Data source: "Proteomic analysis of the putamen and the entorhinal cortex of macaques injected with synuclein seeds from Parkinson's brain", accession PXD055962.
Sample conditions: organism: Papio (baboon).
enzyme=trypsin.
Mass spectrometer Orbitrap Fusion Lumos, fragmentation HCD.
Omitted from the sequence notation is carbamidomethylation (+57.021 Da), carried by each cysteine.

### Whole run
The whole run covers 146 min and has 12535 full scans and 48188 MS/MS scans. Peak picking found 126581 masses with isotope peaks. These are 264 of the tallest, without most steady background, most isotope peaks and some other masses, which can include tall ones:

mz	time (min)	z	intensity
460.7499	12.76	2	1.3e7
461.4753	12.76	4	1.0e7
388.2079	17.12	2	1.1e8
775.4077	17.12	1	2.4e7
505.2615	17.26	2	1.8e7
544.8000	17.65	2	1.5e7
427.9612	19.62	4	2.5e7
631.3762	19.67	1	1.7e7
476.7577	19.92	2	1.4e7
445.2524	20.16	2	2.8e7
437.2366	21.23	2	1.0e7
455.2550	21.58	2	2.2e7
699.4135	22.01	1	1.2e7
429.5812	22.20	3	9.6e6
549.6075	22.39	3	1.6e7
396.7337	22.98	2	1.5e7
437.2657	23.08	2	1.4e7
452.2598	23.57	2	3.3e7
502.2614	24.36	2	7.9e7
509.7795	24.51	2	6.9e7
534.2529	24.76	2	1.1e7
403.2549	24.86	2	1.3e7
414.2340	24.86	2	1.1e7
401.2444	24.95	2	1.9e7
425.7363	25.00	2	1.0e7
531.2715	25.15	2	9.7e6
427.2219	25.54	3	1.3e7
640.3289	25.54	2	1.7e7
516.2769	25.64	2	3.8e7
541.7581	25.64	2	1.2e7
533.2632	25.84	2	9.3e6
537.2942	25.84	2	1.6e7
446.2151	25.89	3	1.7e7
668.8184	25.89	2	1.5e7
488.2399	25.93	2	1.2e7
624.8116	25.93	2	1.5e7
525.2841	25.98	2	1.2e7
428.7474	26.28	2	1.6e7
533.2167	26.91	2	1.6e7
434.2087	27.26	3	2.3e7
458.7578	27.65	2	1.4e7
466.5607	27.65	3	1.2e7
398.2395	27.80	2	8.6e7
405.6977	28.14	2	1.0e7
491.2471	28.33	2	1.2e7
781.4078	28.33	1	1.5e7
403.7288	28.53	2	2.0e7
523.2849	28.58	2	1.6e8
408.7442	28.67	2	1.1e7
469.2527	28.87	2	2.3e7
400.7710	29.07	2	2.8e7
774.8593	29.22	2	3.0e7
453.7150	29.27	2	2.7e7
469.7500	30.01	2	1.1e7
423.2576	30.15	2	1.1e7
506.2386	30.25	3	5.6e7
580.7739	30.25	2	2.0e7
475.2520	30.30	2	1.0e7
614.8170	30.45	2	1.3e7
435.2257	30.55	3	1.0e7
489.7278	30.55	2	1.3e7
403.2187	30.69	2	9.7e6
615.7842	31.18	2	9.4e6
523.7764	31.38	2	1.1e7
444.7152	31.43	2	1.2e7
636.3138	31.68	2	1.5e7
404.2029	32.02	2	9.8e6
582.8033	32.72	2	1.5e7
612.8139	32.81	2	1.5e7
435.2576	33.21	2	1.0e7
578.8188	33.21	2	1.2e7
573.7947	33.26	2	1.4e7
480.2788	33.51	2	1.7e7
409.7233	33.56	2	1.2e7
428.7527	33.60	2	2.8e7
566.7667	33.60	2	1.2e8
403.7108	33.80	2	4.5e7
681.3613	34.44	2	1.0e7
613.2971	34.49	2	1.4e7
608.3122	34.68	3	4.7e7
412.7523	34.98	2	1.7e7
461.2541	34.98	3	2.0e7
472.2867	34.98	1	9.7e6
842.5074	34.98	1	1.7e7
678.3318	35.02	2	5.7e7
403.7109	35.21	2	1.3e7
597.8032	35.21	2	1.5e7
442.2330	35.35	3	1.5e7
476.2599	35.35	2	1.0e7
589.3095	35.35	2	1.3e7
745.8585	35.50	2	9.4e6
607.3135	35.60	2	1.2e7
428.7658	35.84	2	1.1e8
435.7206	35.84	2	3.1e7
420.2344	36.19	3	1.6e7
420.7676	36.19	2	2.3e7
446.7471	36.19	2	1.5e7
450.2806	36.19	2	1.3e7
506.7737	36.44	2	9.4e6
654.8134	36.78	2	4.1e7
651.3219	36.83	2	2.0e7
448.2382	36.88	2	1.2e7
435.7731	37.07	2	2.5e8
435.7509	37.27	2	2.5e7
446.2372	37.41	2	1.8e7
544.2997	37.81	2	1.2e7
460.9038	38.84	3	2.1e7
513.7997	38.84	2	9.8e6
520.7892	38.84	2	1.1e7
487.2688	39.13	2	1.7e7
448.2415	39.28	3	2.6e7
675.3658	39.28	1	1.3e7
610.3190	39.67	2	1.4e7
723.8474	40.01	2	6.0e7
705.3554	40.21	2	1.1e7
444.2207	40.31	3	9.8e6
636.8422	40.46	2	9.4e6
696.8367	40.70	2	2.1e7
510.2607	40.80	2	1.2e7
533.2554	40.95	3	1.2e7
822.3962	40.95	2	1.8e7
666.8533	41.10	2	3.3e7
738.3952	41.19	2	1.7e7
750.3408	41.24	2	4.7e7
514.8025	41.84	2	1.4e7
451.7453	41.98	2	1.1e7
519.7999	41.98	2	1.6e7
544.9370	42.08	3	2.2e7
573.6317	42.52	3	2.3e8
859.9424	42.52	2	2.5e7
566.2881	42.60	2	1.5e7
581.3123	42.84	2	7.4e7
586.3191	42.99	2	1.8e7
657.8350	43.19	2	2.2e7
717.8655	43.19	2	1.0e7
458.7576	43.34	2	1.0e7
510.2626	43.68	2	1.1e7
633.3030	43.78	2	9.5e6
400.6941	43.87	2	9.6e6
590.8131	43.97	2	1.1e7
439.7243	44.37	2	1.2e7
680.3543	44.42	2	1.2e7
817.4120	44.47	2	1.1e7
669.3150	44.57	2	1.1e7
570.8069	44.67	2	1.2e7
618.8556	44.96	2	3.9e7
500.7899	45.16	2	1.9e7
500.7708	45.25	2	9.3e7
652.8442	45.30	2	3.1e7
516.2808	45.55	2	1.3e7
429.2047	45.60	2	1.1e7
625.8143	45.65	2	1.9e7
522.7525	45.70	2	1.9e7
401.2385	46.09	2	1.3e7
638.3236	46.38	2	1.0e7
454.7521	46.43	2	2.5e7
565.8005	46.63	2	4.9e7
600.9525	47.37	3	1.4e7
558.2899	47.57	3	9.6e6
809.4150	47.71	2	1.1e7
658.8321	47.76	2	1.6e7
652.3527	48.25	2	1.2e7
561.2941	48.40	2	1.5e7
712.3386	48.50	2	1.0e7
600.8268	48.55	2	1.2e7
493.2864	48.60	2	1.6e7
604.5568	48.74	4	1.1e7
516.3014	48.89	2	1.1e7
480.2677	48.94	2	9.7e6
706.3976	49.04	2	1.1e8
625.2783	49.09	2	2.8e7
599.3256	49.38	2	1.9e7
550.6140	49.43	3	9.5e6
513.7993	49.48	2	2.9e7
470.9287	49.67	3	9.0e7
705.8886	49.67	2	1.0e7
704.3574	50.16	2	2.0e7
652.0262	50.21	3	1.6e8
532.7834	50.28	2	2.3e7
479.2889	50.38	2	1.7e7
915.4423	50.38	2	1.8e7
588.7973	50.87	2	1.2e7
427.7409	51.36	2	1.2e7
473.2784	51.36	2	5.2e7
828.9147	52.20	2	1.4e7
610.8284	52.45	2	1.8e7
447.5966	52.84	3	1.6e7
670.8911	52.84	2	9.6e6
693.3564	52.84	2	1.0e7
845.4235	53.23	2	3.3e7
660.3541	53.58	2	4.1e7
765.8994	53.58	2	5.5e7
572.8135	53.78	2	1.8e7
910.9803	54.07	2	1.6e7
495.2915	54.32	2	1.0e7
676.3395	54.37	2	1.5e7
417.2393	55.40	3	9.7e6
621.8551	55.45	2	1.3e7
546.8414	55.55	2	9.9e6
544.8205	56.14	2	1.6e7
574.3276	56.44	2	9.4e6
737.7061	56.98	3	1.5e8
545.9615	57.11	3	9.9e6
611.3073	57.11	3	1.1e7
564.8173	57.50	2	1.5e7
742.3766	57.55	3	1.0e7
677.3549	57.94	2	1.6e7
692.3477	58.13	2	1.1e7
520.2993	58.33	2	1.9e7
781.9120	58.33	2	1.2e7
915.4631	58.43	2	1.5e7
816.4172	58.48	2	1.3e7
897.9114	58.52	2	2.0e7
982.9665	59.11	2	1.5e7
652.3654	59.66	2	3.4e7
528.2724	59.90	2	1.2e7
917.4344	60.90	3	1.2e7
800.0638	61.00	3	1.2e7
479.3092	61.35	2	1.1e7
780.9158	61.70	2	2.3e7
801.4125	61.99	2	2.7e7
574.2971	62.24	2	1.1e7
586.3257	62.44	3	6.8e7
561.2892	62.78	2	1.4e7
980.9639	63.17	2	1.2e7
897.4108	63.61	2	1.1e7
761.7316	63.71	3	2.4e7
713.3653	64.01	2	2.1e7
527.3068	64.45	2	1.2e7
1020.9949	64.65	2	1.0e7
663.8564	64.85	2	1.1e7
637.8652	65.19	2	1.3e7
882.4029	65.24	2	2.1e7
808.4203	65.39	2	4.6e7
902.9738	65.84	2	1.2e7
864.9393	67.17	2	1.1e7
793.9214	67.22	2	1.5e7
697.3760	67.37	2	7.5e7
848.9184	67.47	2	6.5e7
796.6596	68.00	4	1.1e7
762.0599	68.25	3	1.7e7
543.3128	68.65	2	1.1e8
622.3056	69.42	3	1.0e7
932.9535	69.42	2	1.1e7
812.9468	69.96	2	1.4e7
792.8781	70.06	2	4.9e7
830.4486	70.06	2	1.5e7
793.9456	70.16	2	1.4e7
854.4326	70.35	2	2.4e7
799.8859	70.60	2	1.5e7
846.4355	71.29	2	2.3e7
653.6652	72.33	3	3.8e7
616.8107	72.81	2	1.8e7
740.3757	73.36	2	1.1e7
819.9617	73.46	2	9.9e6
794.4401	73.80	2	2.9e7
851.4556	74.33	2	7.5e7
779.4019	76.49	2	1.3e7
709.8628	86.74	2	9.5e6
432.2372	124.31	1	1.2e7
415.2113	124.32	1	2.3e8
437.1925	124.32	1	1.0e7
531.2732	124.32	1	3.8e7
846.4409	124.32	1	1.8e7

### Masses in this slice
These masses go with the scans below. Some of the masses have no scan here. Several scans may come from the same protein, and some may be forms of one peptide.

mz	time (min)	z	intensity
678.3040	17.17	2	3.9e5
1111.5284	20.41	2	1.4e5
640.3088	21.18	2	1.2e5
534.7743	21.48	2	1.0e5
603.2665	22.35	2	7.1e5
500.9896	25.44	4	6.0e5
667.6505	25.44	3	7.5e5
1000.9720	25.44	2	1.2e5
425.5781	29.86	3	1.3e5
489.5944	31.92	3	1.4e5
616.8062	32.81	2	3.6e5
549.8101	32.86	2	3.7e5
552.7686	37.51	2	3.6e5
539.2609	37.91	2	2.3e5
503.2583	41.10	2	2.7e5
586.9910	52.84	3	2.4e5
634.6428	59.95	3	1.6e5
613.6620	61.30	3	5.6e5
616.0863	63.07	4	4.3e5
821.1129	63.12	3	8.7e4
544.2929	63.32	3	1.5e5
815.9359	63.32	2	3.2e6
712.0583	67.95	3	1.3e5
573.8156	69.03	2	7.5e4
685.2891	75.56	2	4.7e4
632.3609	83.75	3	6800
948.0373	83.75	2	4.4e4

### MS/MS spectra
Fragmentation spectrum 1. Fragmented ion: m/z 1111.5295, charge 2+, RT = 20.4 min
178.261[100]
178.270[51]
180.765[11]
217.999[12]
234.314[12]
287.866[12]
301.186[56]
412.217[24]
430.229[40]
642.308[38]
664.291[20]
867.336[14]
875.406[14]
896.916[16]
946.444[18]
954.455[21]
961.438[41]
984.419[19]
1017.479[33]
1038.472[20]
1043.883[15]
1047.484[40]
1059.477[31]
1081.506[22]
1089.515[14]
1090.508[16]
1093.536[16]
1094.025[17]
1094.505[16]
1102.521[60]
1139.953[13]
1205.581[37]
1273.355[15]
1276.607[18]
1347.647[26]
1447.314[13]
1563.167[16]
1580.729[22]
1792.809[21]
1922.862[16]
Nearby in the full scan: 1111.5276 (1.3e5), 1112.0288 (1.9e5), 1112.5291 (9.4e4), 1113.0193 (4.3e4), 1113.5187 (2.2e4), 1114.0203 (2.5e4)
Candidate peptides:
#1 KGEGTTATEAAPATGSKPDEPGK plus a sodium ion in place of a proton (+21.982 Da), site not determined (uncertain)
From: Neuromodulin (GAP43, A0A8I5N5I7, Papio anubis), if the peptide is right
Fragment assignments: prec-H2O^2 = 1102.521 | y3 = 301.186 | b20^2 = 961.438 | y4 = 430.229 | y22^2 = 1047.484 | y12 = 1205.581 | b11 = 1017.479 | y14 = 1347.647 | y4-H2O = 412.217 | y20^2 = 954.455 | b19 = 1792.809 | y6 = 664.291 | b22^2 = 1038.472 | y13 = 1276.607 | b10 = 946.444 | y11-H2O = 1090.508 | b19^2 = 896.916 | b9 = 875.406

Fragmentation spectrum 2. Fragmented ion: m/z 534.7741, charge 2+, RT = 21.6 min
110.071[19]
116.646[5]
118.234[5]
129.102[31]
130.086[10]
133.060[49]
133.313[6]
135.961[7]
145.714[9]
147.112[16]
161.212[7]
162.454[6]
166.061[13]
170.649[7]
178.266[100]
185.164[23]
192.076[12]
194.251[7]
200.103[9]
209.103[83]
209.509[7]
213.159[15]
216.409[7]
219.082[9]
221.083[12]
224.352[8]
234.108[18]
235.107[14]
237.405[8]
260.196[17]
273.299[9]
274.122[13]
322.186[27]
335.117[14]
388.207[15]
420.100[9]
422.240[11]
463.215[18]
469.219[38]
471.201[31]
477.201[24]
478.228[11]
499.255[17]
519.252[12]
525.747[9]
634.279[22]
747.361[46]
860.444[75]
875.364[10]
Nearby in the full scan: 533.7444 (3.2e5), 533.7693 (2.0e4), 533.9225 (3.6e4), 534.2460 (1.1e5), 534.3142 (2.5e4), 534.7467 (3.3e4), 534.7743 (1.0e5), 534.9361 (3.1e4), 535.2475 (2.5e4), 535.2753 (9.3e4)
Candidate peptides:
#1 AHLLDNTER (secure)
From: Vesicle transport through interaction with t-SNAREs homolog 1A (VTI1A, A0A2I3LJT0, Papio anubis)
Fragment assignments: b2 = 209.103 | y7 = 860.444 | y6 = 747.361 | b3 = 322.186 | y5 = 634.279 | H immonium = 110.071 | y8^2 = 499.255 | y4 = 519.252

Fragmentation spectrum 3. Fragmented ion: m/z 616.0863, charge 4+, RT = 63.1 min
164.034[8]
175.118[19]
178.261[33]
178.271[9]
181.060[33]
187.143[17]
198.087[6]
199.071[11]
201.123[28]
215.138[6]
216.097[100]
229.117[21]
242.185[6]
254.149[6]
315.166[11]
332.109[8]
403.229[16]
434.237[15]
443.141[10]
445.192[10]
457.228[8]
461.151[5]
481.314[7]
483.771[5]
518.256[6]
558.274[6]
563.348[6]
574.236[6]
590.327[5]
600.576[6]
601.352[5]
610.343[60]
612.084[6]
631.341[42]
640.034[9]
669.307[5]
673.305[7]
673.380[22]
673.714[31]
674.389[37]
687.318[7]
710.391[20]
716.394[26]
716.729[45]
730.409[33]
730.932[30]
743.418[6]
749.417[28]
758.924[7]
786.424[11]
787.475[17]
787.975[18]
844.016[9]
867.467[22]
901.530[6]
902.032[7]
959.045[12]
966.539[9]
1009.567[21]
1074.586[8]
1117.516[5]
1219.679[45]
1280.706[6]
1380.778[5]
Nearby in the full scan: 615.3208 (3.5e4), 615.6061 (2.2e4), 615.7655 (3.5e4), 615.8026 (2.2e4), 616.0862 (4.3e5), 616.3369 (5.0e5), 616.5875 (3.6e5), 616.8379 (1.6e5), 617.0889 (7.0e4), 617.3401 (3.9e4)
Candidate peptides:
#1 SQVETDDLILKPGVVHVIDIDR (secure)
From: Aquaporin-4 (CHST9, A0A2I3MT76, Papio anubis)
Fragment assignments: b2 = 216.097 | y11^2 = 610.343 | y11 = 1219.679 | y19^3 isotope = 716.729 | y5 = 631.341 | y12^2 = 674.389 | y6 = 730.409 | y18^3 isotope = 673.714 | y13^2 = 730.932 | int. VE-CO = 201.123 | y20^3 = 749.417 | y19^3 = 716.394 | y18^3 = 673.380 | y7 = 867.467 | y18^2 = 1009.567 | int. VE = 229.117 | y1 = 175.118 | y14^2 isotope = 787.975 | y14^2 = 787.475 | y3 = 403.229 | y7^2 = 434.237 | y17^2 = 959.045 | b2-NH3 = 199.071 | b3 = 315.166 | int. VETD = 445.192 | y8 = 966.539 | y15^2 = 844.016 | int. TDD = 332.109 | int. DDLI = 457.228 | y16^2 isotope = 902.032 | y4 = 518.256 | int. PGV = 254.149 | int. LK = 242.185 | y16^2 = 901.530 | b2-H2O = 198.087 | int. ETDD = 461.151 | y16^3 = 601.352 | y8^2 = 483.771

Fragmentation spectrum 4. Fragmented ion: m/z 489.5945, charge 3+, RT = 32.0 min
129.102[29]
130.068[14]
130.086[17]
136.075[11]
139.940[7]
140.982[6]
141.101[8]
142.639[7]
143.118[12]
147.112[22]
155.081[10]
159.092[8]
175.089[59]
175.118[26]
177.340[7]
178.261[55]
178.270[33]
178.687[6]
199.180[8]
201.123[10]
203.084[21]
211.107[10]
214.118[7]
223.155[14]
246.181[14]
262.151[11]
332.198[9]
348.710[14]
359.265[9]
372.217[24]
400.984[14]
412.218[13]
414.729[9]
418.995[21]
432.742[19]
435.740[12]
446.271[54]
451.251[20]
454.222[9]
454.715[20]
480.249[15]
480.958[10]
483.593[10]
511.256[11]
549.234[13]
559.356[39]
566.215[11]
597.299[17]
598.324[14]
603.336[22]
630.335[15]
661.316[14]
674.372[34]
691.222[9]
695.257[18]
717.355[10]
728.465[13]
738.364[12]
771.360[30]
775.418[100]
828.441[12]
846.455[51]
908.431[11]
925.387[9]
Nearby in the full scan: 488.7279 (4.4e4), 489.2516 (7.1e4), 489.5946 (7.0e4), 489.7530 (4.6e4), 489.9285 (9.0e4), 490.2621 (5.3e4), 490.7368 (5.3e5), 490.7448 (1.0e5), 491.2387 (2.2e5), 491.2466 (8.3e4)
Candidate peptides:
#1 DRPLDSSHIASIR (secure)
From: 5-oxoprolinase, ATP-hydrolysing (OPLAH, A0A2I3MWN0, Papio anubis)
Fragment assignments: y4 = 446.271 | y5 = 559.356 | b7 = 771.360 | y1 = 175.118 | b8^2 = 454.715 | y12^3 = 451.251 | b5 = 597.299 | y11^2 = 598.324 | y6^2 = 348.710 | y8^2 = 435.740 | b8 = 908.431 | b9^2 = 511.256 | prec-H2O^3 = 483.593

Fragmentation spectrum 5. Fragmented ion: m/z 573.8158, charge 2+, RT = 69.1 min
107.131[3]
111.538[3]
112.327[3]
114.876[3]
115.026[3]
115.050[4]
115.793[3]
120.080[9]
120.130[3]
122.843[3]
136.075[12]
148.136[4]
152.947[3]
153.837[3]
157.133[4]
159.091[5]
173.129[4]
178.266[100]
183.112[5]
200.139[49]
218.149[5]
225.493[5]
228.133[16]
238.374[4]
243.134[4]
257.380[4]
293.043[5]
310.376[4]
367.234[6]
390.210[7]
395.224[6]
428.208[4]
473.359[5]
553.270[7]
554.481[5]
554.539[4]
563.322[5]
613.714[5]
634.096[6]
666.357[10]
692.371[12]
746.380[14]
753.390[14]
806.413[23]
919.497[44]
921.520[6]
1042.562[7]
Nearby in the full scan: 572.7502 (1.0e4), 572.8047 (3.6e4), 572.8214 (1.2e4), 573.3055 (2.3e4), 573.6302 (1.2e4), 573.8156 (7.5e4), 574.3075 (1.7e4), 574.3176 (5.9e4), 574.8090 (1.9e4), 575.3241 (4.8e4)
Candidate peptides:
#1 NILNELFQR (secure)
From: non-specific serine/threonine protein kinase (TRIO, A0A2I3M4U4, Papio anubis)
Fragment assignments: a2 = 200.139 | y7 = 919.497 | y6 = 806.413 | b2 = 228.133 | y5 = 692.371 | F immonium = 120.080

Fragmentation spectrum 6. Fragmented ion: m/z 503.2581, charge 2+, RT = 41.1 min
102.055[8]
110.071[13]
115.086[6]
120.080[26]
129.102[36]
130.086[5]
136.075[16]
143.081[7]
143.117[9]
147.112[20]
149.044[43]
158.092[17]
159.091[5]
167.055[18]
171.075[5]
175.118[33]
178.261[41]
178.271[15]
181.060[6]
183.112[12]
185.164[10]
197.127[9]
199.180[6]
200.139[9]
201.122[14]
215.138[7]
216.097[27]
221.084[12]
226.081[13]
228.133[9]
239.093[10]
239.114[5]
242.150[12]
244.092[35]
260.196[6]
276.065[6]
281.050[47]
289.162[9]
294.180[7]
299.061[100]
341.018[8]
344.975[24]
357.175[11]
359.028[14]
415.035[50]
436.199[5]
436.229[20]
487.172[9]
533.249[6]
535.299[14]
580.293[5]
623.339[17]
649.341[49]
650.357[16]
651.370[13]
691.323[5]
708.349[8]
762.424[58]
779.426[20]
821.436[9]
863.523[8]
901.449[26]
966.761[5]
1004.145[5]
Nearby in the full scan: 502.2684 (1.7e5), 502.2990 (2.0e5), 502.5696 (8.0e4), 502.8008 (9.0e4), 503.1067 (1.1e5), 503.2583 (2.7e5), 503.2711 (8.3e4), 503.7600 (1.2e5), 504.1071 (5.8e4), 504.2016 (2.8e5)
Candidate peptides:
#1 NELNVFNR (secure)
From: Kinesin-like protein KIF21A (KIF21A, A0A2I3N9H1, Papio anubis)
Fragment assignments: y6 = 762.424 | y5 = 649.341 | b2 = 244.092 | y1 = 175.118 | a2 = 216.097 | F immonium = 120.080 | y3 = 436.229 | y1-NH3 = 158.092 | y4 = 535.299 | b2-H2O = 226.081 | b3 = 357.175 | y2 = 289.162 | E immonium = 102.055

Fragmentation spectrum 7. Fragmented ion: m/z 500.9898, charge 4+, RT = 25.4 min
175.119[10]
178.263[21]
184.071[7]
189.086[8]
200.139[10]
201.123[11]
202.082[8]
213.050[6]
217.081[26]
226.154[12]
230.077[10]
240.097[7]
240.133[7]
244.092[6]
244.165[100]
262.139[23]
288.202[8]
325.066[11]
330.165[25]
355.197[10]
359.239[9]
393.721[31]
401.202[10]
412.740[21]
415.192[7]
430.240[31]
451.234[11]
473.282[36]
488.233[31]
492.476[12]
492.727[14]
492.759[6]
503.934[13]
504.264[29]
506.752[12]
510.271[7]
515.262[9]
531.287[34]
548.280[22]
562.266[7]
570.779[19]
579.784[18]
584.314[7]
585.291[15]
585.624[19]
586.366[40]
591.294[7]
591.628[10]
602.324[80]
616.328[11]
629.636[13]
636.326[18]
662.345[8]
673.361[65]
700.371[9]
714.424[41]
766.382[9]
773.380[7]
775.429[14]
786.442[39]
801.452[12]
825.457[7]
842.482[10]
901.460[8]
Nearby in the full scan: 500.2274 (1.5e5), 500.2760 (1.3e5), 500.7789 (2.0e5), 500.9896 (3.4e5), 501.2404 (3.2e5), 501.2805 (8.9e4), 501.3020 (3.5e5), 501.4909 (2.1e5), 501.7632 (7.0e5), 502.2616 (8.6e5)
Candidate peptides:
#1 NDEDQKIEQDGIKPEDK (secure)
From: Neuromodulin (GAP43, A0A8I5N5I7, Papio anubis)
Fragment assignments: y4 = 488.233 | y7^2 = 393.721 | y2 = 262.139 | y14^3 = 548.280 | y10-H2O^2 = 570.779 | y10^2 = 579.784 | y11^2 = 636.326 | y16^3 = 629.636 | y9-NH3^2 = 506.752 | y8^2 = 451.234 | y5 = 616.328 | y15^3 isotope = 591.628 | int. KPE = 355.197 | b2 = 230.077 | y12^2 = 700.371 | y9^2 = 515.262 | y8 = 901.460 | a2 = 202.082 | y15^3 = 591.294 | b2-NH3 = 213.050
Probable second peptide in the scan: TDLAATPASR (2+, m/z 501.76): y1 = 175.119 | b2 = 217.081 | b3 = 330.165 | b4 = 401.202 | y4 = 430.240 | y5 = 531.287 | y6 = 602.324 | y7 = 673.361 | y8 = 786.442

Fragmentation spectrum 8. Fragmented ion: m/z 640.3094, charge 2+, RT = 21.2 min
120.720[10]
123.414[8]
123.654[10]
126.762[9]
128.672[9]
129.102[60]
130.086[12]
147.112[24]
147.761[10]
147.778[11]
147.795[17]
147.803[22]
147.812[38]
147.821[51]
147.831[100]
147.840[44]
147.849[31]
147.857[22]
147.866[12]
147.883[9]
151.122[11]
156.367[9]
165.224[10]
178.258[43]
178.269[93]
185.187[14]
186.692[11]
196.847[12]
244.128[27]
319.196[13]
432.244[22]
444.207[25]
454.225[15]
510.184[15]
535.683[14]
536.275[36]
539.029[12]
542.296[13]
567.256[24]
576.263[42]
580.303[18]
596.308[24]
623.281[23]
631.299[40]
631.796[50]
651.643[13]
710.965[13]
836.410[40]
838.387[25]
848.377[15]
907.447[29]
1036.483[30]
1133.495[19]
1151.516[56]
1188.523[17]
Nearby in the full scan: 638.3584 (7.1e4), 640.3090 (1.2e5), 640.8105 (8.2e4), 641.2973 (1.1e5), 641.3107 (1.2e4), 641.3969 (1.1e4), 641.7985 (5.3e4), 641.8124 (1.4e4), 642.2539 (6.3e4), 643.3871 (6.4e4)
Candidate peptides:
#1 KDEAPVADGVEK and a sodium ion in place of a proton (+21.982 Da), position not fixed by the fragments (probable)
From: Neuromodulin (GAP43, A0A8I5N5I7, Papio anubis)
Fragment assignments: y1-H2O = 129.102 | y11 = 1151.516 | prec-NH3^2 = 631.796 | y11^2 = 576.263 | y8 = 836.410 | prec-H2O^2 = 631.299 | y10 = 1036.483 | y9 = 907.447 | b2 = 244.128 | b4 = 444.207 | b11^2 = 567.256 | y1 = 147.112 | y4 = 432.244 | b11 = 1133.495 | b8 = 848.377 | y9^2 = 454.225 | y1-NH3 = 130.086

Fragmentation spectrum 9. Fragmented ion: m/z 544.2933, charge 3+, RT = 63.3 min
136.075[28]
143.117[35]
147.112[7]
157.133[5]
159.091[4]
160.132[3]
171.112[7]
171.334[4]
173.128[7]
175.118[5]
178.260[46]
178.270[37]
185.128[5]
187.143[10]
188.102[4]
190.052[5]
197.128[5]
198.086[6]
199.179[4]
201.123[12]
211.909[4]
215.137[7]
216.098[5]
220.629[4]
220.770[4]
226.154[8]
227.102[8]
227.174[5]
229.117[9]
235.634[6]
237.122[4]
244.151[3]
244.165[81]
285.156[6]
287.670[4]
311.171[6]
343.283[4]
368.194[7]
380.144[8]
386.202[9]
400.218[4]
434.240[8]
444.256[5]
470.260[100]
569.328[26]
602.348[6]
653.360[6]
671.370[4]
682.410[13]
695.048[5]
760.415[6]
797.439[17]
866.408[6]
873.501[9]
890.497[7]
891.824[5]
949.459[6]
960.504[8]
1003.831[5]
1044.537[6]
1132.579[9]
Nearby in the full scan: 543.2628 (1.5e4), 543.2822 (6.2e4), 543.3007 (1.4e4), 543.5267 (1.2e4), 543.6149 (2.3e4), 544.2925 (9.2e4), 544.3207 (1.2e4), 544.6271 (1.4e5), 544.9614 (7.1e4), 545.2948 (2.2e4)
Candidate peptides:
#1 GINTLATYDLVPEPK (secure)
From: Cytochrome c oxidase subunit 5A, mitochondrial (COX5A, B0VYX8, Papio anubis)
Fragment assignments: y4 = 470.260 | y2 = 244.165 | a2 = 143.117 | Y immonium = 136.075 | y5 = 569.328 | y7 = 797.439 | y6 = 682.410 | int. DL-CO = 201.123 | int. TL-CO = 187.143 | y10 = 1132.579 | int. DL = 229.117 | b4 = 386.202 | y2-H2O = 226.154 | int. TYD = 380.144 | int. PE = 227.102 | y8 = 960.504 | y1 = 147.112 | b2 = 171.112 | b4-H2O = 368.194 | int. TL = 215.137 | y4^2 = 235.634 | b9 = 949.459 | b10-H2O = 1044.537 | int. NT-H2O = 198.086 | b3 = 285.156 | b7-H2O = 653.360 | int. VP = 197.128 | int. LA = 185.128 | int. LA-CO = 157.133 | int. NT = 216.098 | int. NTLA = 400.218 | b7 = 671.370 | int. NT-CO = 188.102

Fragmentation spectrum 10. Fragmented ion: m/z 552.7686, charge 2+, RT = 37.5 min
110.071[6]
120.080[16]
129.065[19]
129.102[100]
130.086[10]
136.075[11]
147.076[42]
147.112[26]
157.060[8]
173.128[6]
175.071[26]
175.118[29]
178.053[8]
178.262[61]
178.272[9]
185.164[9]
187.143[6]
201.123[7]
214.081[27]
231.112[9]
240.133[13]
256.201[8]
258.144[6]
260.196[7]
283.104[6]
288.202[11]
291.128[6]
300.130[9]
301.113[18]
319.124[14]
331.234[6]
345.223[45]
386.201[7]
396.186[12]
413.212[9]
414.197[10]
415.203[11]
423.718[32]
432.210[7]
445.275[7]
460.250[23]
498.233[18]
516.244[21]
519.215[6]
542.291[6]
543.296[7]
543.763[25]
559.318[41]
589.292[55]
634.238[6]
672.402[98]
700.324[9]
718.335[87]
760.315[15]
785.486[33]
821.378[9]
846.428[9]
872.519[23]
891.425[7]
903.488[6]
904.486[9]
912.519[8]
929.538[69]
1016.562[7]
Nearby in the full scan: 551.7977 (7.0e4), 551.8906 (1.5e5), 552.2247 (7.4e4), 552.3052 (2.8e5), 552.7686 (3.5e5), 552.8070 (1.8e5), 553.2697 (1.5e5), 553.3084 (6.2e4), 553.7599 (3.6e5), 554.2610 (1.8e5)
Candidate peptides:
#1 [Gln->pyro-Glu]-QFKEEDGLR (secure)
From: VAMP associated protein B and C (VAPB, A0A8I5NSP4, Papio anubis)
Fragment assignments: y6 = 718.335 | y5 = 589.292 | y3 = 345.223 | y7^2 = 423.718 | y1 = 175.118 | prec-H2O^2 = 543.763 | y4 = 460.250 | b4 = 516.244 | b4-H2O = 498.233 | F immonium = 120.080 | b6 = 760.315 | y2 = 288.202 | y7-NH3^2 = 415.203 | a2 = 231.112 | y7 = 846.428 | y6-H2O = 700.324

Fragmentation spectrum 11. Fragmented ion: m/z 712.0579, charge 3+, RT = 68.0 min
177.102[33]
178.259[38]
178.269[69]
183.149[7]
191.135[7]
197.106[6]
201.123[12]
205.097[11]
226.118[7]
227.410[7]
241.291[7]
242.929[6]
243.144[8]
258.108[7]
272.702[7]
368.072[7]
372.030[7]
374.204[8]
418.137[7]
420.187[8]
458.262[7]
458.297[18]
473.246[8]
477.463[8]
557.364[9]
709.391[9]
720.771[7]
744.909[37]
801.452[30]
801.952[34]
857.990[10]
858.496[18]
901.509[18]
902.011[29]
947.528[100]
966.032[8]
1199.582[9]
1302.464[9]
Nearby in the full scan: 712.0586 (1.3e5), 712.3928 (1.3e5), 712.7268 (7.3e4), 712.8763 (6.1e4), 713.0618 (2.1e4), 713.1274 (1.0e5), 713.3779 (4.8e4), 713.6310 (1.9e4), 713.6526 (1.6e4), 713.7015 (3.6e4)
Candidate peptides:
#1 GFQSLLAEVNKPGTQYLLR (probable)
From: Serpin domain-containing protein (A0A8I5NIR6, Papio anubis)
Fragment assignments: y8 = 947.528 | y13^2 = 744.909 | y14^2 isotope = 801.952 | a2 = 177.102 | y14^2 = 801.452 | y16^2 isotope = 902.011 | y16^2 = 901.509 | y15^2 isotope = 858.496 | int. SL = 201.123 | b2 = 205.097 | y15^2 = 857.990 | y12^2 = 709.391 | b4 = 420.187 | int. NK = 243.144

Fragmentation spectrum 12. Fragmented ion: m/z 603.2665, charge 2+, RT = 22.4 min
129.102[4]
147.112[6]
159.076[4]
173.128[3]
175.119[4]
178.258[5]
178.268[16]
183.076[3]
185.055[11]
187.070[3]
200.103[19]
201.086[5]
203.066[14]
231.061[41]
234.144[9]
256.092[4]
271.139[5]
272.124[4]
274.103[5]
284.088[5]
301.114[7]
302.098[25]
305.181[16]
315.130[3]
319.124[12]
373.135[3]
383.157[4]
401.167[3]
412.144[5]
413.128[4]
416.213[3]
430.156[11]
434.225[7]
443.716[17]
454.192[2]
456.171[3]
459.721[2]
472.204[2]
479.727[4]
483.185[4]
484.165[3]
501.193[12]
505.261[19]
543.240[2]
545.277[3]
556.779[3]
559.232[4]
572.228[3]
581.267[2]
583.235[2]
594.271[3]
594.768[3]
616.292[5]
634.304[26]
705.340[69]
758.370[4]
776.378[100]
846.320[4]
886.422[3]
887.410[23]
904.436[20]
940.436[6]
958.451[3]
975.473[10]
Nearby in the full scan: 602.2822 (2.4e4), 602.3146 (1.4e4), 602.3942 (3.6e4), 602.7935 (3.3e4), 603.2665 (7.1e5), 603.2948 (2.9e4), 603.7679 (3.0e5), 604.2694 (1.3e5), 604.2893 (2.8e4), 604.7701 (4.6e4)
Candidate peptides:
#1 DDAQAAEAEASK (secure)
From: Neuromodulin (GAP43, A0A8I5N5I7, Papio anubis)
Fragment assignments: y8 = 776.378 | y7 = 705.340 | b2 = 231.061 | y6 = 634.304 | b3 = 302.098 | y9-NH3 = 887.410 | y9 = 904.436 | int. AQ = 200.103 | y5 = 505.261 | y9-H2O^2 = 443.716 | y3 = 305.181 | a2 = 203.066 | b5 = 501.193 | b4 = 430.156 | y10 = 975.473 | y2 = 234.144 | y4 = 434.225 | y1 = 147.112 | b3-H2O = 284.088 | int. AQA = 271.139 | b4-H2O = 412.144 | y6-H2O = 616.292 | a3 = 274.103 | int. AE = 201.086 | int. AS = 159.076 | y10-NH3^2 = 479.727 | y8-H2O = 758.370 | int. AAE = 272.124 | y1-H2O = 129.102 | b4-NH3 = 413.128 | b5-H2O = 483.185 | b5-NH3 = 484.165 | int. DAQ = 315.130 | b6 = 572.228 | int. AE-H2O = 183.076 | y9-H2O = 886.422 | int. DA = 187.070 | int. AEAE = 401.167 | y4-H2O = 416.213 | y10-NH3 = 958.451

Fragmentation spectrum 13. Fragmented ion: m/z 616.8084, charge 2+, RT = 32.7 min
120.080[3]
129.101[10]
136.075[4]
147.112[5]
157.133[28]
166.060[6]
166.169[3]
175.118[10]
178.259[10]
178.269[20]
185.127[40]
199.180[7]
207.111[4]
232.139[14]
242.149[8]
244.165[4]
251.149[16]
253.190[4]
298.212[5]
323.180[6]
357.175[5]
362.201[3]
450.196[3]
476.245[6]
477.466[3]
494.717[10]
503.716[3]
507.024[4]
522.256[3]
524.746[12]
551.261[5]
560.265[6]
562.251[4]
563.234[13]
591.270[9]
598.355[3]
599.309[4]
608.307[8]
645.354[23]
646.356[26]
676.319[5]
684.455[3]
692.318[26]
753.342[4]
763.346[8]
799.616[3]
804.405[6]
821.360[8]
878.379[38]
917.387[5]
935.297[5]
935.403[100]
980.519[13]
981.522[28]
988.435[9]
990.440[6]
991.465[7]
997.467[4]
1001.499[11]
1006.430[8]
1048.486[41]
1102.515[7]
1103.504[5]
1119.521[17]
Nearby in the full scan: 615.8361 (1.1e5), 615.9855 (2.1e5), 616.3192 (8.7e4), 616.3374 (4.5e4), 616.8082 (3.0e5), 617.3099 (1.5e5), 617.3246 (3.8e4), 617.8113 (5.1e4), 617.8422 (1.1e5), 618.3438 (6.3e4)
Candidate peptides:
#1 IALGGETDEATR (secure)
From: Aldehyde dehydrogenase (ALDH3A2, A0A2I3MS78, Papio anubis)
Fragment assignments: y9 = 935.403 | y10 = 1048.486 | b2 = 185.127 | y8 = 878.379 | a2 = 157.133 | y6 = 692.318 | y11 = 1119.521 | y10^2 = 524.746 | y1 = 175.118 | y5 = 591.270 | y7 = 821.360 | int. ALG = 242.149 | y11^2 = 560.265 | y4 = 476.245 | b3 = 298.212 | y11-H2O^2 = 551.261 | int. LGGE = 357.175 | y9-H2O = 917.387

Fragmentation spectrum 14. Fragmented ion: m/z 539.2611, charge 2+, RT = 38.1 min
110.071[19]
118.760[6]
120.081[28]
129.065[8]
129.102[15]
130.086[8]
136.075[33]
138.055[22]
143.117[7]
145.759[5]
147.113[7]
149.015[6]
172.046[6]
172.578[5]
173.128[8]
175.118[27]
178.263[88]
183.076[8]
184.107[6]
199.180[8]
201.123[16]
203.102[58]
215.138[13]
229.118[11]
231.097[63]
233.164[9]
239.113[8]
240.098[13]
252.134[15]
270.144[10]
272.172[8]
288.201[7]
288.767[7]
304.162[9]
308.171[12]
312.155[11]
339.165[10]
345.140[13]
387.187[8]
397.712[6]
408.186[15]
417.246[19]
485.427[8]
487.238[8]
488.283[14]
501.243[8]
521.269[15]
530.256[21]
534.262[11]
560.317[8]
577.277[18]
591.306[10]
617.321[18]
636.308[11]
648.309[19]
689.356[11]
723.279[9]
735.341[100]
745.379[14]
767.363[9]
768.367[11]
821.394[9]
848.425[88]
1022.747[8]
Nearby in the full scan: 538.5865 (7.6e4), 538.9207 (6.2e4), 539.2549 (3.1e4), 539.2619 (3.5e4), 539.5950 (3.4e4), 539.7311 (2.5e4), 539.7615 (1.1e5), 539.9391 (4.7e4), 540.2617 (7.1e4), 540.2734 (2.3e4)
Candidate peptides:
#1 QQMLCLER (probable)
From: Neural proliferation, differentiation and control 1 (NPDC1, A0A096NWP9, Papio anubis)
Fragment assignments: y1 = 175.118 | prec-H2O^2 = 530.256 | y3 = 417.246 | y4 = 577.277 | b2-NH3 = 240.098 | y6 = 821.394 | y2 = 304.162 | b4 = 501.243 | b2-H2O = 239.113

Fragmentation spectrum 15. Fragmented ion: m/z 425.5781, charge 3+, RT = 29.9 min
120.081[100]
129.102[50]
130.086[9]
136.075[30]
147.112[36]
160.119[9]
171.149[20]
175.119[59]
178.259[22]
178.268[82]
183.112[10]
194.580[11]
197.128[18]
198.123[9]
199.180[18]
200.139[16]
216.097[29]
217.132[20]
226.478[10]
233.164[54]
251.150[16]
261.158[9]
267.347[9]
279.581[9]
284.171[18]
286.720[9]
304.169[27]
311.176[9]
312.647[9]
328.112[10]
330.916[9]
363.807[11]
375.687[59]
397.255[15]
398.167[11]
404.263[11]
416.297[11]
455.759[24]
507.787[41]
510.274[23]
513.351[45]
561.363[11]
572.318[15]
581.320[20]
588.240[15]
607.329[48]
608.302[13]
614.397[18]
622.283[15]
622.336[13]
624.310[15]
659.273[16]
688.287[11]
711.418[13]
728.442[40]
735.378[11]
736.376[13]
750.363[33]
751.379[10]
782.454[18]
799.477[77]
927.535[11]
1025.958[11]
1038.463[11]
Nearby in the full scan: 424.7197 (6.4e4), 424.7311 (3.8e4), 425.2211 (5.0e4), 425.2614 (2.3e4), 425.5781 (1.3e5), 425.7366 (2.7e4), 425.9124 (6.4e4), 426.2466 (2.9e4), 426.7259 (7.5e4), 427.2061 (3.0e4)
Candidate peptides:
#1 IFSQANTPLKR (secure)
From: Long-chain-fatty-acid--CoA ligase (ACSL6, A0A8I5NS62, Papio anubis)
Fragment assignments: F immonium = 120.081 | y7 = 799.477 | y1 = 175.119 | a2 = 233.164 | y4 = 513.351 | y9^2 = 507.787 | y6 = 728.442 | y8-NH3^2 = 455.759 | y10^2 = 581.320 | y5 = 614.397 | y7-NH3 = 782.454 | y3-NH3^2 = 200.139 | y10-H2O^2 = 572.318 | y6-NH3 = 711.418 | y8 = 927.535 | y3 = 416.297 | b2 = 261.158

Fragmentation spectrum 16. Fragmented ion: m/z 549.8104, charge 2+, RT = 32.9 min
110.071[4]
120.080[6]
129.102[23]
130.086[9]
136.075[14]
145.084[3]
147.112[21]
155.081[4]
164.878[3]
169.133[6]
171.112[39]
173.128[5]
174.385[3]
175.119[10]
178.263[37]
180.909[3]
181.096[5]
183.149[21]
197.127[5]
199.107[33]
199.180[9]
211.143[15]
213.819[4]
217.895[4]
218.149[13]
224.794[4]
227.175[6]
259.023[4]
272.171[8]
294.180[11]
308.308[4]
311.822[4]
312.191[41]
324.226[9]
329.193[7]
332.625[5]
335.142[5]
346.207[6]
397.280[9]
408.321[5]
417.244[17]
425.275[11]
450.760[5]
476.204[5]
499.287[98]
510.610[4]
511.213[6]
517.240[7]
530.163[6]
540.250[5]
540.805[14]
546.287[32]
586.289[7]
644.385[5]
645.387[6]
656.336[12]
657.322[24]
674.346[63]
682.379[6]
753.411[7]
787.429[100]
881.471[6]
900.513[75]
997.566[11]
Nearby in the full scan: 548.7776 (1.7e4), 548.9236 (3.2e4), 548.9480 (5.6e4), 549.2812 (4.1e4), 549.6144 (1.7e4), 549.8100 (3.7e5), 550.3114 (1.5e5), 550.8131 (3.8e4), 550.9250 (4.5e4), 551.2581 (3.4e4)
Candidate peptides:
#1 TPLLQEAQAK (secure)
From: 5'-nucleotidase domain containing 3 (NT5DC3, A0A096MU00, Papio anubis)
Fragment assignments: y7 = 787.429 | y9^2 = 499.287 | y8 = 900.513 | y6 = 674.346 | b3 = 312.191 | a2 = 171.112 | b2 = 199.107 | y5 = 546.287 | y6-NH3 = 657.322 | y1-H2O = 129.102 | int. PL-CO = 183.149 | y1 = 147.112 | y4 = 417.244 | int. PL = 211.143 | prec-H2O^2 = 540.805 | y2 = 218.149 | y6-H2O = 656.336 | y9 = 997.566 | b4 = 425.275 | b3-H2O = 294.180 | y1-NH3 = 130.086 | int. PLL = 324.226 | a4 = 397.280 | int. LL-CO = 199.180 | b7 = 753.411 | int. LL = 227.175 | b6 = 682.379 | y3 = 346.207 | b8 = 881.471 | y8^2 = 450.760 | b2-H2O = 181.096

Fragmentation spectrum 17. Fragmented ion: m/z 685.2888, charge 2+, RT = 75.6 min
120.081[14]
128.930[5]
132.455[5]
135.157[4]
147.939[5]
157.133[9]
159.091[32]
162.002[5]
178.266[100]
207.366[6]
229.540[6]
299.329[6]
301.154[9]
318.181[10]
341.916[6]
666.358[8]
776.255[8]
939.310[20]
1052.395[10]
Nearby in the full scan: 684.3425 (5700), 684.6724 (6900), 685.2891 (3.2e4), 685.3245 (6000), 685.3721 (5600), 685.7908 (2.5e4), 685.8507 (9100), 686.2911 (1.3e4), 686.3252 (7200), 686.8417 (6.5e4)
Candidate peptides:
#1 YPGGDCSSDIWI (uncertain)
From: Methanethiol oxidase (SELENBP1, A0A096MWP7, Papio anubis), if the peptide is right
Fragment assignments: W immonium = 159.091 | b9 = 939.310 | b10 = 1052.395 | y2 = 318.181

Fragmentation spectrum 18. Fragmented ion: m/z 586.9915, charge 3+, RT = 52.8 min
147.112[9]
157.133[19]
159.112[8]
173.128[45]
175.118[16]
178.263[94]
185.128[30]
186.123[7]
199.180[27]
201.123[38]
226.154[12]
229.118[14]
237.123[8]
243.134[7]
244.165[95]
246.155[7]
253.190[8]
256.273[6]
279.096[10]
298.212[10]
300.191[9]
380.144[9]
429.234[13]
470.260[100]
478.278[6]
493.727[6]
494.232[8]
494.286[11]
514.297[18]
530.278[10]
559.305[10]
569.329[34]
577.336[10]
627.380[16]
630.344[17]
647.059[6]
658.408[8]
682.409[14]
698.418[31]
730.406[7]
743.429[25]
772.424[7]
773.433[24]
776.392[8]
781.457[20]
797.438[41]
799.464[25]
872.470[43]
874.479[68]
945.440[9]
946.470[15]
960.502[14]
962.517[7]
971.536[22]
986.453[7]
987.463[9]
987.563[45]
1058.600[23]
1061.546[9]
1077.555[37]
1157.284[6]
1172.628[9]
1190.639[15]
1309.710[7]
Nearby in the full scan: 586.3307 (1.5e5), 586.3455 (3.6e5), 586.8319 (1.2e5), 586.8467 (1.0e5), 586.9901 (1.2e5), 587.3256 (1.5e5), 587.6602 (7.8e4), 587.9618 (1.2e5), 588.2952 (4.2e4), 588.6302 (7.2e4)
Against scan 9, the neutral mass is about 128.09 Da heavier. Recurring here: that scan's y1, y2, y4, y5, y6, y7 and y8. Shifted by that mass: that scan's b4 to 514.297 (b5 here), b7 to 799.464 (b8 here), b9 to 1077.555 (b10 here).
Candidate peptides:
#1 KGINTLATYDLVPEPK (secure)
From: Cytochrome c oxidase subunit 5A, mitochondrial (COX5A, B0VYX8, Papio anubis)
Fragment assignments: y4 = 470.260 | y2 = 244.165 | y7 = 797.438 | b10 = 1077.555 | y5 = 569.329 | b7 = 698.418 | b8 = 799.464 | b8-H2O = 781.457 | b5 = 514.297 | b6 = 627.380 | b11 = 1190.639 | y8 = 960.502 | y6 = 682.409 | y2-H2O = 226.154 | b10-H2O^2 = 530.278 | int. TYD = 380.144 | y1 = 147.112 | b11-H2O = 1172.628 | y9 = 1061.546 | b2 = 186.123
Probable second peptide in the scan: SLVEIADTVPK (2+, m/z 586.33): b2 = 201.123 | b3 = 300.191 | b4 = 429.234 | y5 = 559.305 | y6 = 630.344 | y7 = 743.429 | y8 = 872.470 | y9 = 971.536

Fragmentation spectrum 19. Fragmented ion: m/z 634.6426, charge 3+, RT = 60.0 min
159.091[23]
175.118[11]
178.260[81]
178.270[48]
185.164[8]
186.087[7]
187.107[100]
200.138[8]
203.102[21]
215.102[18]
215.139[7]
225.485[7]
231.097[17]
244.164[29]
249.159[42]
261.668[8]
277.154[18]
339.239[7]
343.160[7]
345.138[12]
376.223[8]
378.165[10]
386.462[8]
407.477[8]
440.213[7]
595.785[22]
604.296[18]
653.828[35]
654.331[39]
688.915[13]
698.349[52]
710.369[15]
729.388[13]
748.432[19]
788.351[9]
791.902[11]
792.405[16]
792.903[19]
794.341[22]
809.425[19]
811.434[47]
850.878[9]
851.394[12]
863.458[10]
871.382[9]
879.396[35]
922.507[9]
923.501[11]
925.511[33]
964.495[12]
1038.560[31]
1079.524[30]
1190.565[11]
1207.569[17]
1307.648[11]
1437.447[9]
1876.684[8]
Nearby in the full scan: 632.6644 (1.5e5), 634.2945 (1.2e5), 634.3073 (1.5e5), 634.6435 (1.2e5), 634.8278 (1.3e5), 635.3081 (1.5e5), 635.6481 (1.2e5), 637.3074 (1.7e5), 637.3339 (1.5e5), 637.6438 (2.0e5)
Candidate peptides: not identified

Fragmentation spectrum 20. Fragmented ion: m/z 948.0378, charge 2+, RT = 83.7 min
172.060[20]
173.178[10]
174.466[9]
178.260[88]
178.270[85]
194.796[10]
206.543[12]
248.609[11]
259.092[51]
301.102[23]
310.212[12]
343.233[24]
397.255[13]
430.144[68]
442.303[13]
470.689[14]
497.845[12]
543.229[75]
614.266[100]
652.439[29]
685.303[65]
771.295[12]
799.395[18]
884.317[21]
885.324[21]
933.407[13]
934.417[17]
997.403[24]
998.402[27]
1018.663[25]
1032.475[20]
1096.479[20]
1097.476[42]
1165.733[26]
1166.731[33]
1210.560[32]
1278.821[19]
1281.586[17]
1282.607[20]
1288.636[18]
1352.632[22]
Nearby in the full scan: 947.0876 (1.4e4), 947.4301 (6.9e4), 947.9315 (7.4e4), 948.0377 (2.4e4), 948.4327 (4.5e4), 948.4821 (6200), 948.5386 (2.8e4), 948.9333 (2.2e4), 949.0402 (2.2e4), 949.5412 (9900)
Candidate peptides:
#1 VMQEEIFGPVLPIVPVK (probable)
From: Aldehyde dehydrogenase (ALDH3A2, A0A2I3MS78, Papio anubis)
Fragment assignments: y11 isotope = 1166.731 | y6 = 652.439 | y11 = 1165.733 | y10 = 1018.663 | y3 = 343.233 | y12 = 1278.821 | y4 = 442.303

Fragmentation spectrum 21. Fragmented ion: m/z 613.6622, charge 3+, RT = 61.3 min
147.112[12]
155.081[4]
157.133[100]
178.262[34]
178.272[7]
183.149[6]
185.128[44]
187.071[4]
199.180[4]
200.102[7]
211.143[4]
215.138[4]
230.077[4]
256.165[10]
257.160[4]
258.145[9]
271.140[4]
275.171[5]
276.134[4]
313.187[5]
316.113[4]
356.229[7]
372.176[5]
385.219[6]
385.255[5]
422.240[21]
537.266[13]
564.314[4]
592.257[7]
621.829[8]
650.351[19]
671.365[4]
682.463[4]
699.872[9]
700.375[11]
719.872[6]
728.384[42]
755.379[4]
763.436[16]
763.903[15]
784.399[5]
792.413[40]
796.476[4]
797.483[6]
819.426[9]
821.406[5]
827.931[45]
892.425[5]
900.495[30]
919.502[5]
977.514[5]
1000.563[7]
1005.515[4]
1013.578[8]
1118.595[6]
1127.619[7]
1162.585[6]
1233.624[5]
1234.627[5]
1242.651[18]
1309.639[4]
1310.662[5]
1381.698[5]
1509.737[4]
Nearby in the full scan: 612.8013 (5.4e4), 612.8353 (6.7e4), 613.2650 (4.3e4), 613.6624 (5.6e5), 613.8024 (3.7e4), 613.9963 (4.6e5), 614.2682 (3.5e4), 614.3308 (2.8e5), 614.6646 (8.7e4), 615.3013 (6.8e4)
Candidate peptides:
#1 ALAGAGGVDNLHILDFQK (secure)
From: Adducin 3 (ADD3, A0A8I5NGE0, Papio anubis)
Fragment assignments: a2 = 157.133 | y16^2 = 827.931 | b2 = 185.128 | y13^2 = 728.384 | y15^2 = 792.413 | y7 = 900.495 | y3 = 422.240 | y5 = 650.351 | y10 = 1242.651 | y6 = 763.436 | y14^2 = 763.903 | y4 = 537.266 | y1 = 147.112 | b15-H2O^2 = 700.375 | b3 = 256.165 | y12^2 = 699.872 | y2-NH3 = 258.145 | y10^2 = 621.829 | y8 = 1013.578 | y9 = 1127.619 | int. AGA = 200.102 | y13-NH3^2 = 719.872 | b4 = 313.187 | y2 = 275.171 | y2-H2O = 257.160 | y11^2 = 671.365 | int. DN = 230.077 | y9^2 = 564.314 | int. FQ = 276.134

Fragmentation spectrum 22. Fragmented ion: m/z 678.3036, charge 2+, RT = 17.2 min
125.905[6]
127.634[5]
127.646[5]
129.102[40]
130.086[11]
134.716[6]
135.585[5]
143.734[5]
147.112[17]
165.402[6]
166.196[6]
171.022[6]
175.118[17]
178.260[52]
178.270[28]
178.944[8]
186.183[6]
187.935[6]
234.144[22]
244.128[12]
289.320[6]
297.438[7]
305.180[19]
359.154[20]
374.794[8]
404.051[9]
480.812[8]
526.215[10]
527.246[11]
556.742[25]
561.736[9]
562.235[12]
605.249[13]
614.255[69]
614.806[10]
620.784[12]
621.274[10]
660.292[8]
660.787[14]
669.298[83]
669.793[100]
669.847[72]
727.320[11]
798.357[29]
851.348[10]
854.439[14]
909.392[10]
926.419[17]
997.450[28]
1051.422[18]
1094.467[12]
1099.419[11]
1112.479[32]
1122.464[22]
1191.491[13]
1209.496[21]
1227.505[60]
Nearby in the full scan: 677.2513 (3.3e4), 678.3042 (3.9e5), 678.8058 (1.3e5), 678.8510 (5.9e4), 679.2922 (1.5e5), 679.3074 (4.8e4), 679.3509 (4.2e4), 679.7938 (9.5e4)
Against scan 12, the neutral mass is about 150.07 Da heavier. The peaks in common include scan 12's y1, y2 and y3.
Candidate peptides:
#1 KDDAQAAEAEASK + a sodium ion in place of a proton (+21.982 Da) (site open) (probable)
From: Neuromodulin (GAP43, A0A8I5N5I7, Papio anubis)
Fragment assignments: prec-NH3^2 = 669.793 | prec-H2O^2 = 669.298 | y12^2 = 614.255 | y12 = 1227.505 | y1-H2O = 129.102 | y11 = 1112.479 | y8 = 798.357 | y10 = 997.450 | y11^2 = 556.742 | y2 = 234.144 | b11 = 1122.464 | b12 = 1209.496 | b3 = 359.154 | y3 = 305.180 | b10 = 1051.422 | y1 = 147.112 | y9 = 926.419 | b12^2 = 605.249 | b12-H2O = 1191.491 | y11-H2O = 1094.467 | b2 = 244.128 | y5 = 527.246 | y7 = 727.320 | y1-NH3 = 130.086 | b10^2 = 526.215 | y9-NH3 = 909.392 | b11^2 = 561.736

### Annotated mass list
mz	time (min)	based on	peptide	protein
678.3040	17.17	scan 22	KDDAQAAEAEASK plus a sodium ion in place of a proton (+21.982 Da), site not determined	GAP43
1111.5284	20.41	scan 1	KGEGTTATEAAPATGSKPDEPGK with a sodium ion in place of a proton (+21.982 Da); the site is not settled (only a guess)	GAP43, if the peptide is right
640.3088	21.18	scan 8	KDEAPVADGVEK + a sodium ion in place of a proton (+21.982 Da) (site open)	GAP43
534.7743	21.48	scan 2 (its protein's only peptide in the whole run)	AHLLDNTER	VTI1A (rests on one peptide)
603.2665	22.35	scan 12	DDAQAAEAEASK	GAP43
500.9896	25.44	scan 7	NDEDQKIEQDGIKPEDK	GAP43
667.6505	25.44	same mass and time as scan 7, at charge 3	NDEDQKIEQDGIKPEDK	GAP43
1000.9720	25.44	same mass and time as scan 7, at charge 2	NDEDQKIEQDGIKPEDK	GAP43
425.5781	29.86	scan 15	IFSQANTPLKR	ACSL6
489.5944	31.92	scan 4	DRPLDSSHIASIR	OPLAH
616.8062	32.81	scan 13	IALGGETDEATR	ALDH3A2
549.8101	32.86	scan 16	TPLLQEAQAK	NT5DC3
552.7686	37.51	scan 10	[Gln->pyro-Glu]-QFKEEDGLR	VAPB
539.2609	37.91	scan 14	QQMLCLER	NPDC1
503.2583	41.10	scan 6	NELNVFNR	KIF21A
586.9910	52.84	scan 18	KGINTLATYDLVPEPK	COX5A
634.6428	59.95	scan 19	unassigned	-
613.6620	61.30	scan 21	ALAGAGGVDNLHILDFQK	ADD3
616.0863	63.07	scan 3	SQVETDDLILKPGVVHVIDIDR	CHST9
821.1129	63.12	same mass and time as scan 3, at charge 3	SQVETDDLILKPGVVHVIDIDR	CHST9
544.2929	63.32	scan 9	GINTLATYDLVPEPK	COX5A
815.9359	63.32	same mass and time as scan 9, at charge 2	GINTLATYDLVPEPK	COX5A
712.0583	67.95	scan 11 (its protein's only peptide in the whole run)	GFQSLLAEVNKPGTQYLLR	Serpin domain-containing protein (A0A8I5NIR6) (rests on one peptide)
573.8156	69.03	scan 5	NILNELFQR	TRIO
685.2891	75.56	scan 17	YPGGDCSSDIWI (uncertain)	SELENBP1, if the peptide is right
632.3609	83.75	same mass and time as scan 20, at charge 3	VMQEEIFGPVLPIVPVK	ALDH3A2
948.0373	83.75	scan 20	VMQEEIFGPVLPIVPVK	ALDH3A2

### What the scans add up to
- Scans 7, 8, 12 and 22: 4 peptides of Neuromodulin (GAP43, A0A8I5N5I7, Papio anubis). These scans cover residues 49-65 and 91-115 of its 273 residues. Scan 1 may belong here too.
- Scans 9 and 18: 2 peptides of Cytochrome c oxidase subunit 5A, mitochondrial (COX5A, B0VYX8, Papio anubis). These scans cover residues 72-87 of its 150 residues.
- Scans 13 and 20: 2 peptides of Aldehyde dehydrogenase (ALDH3A2, A0A2I3MS78, Papio anubis). These scans cover residues 300-311 and 327-343 of its 508 residues.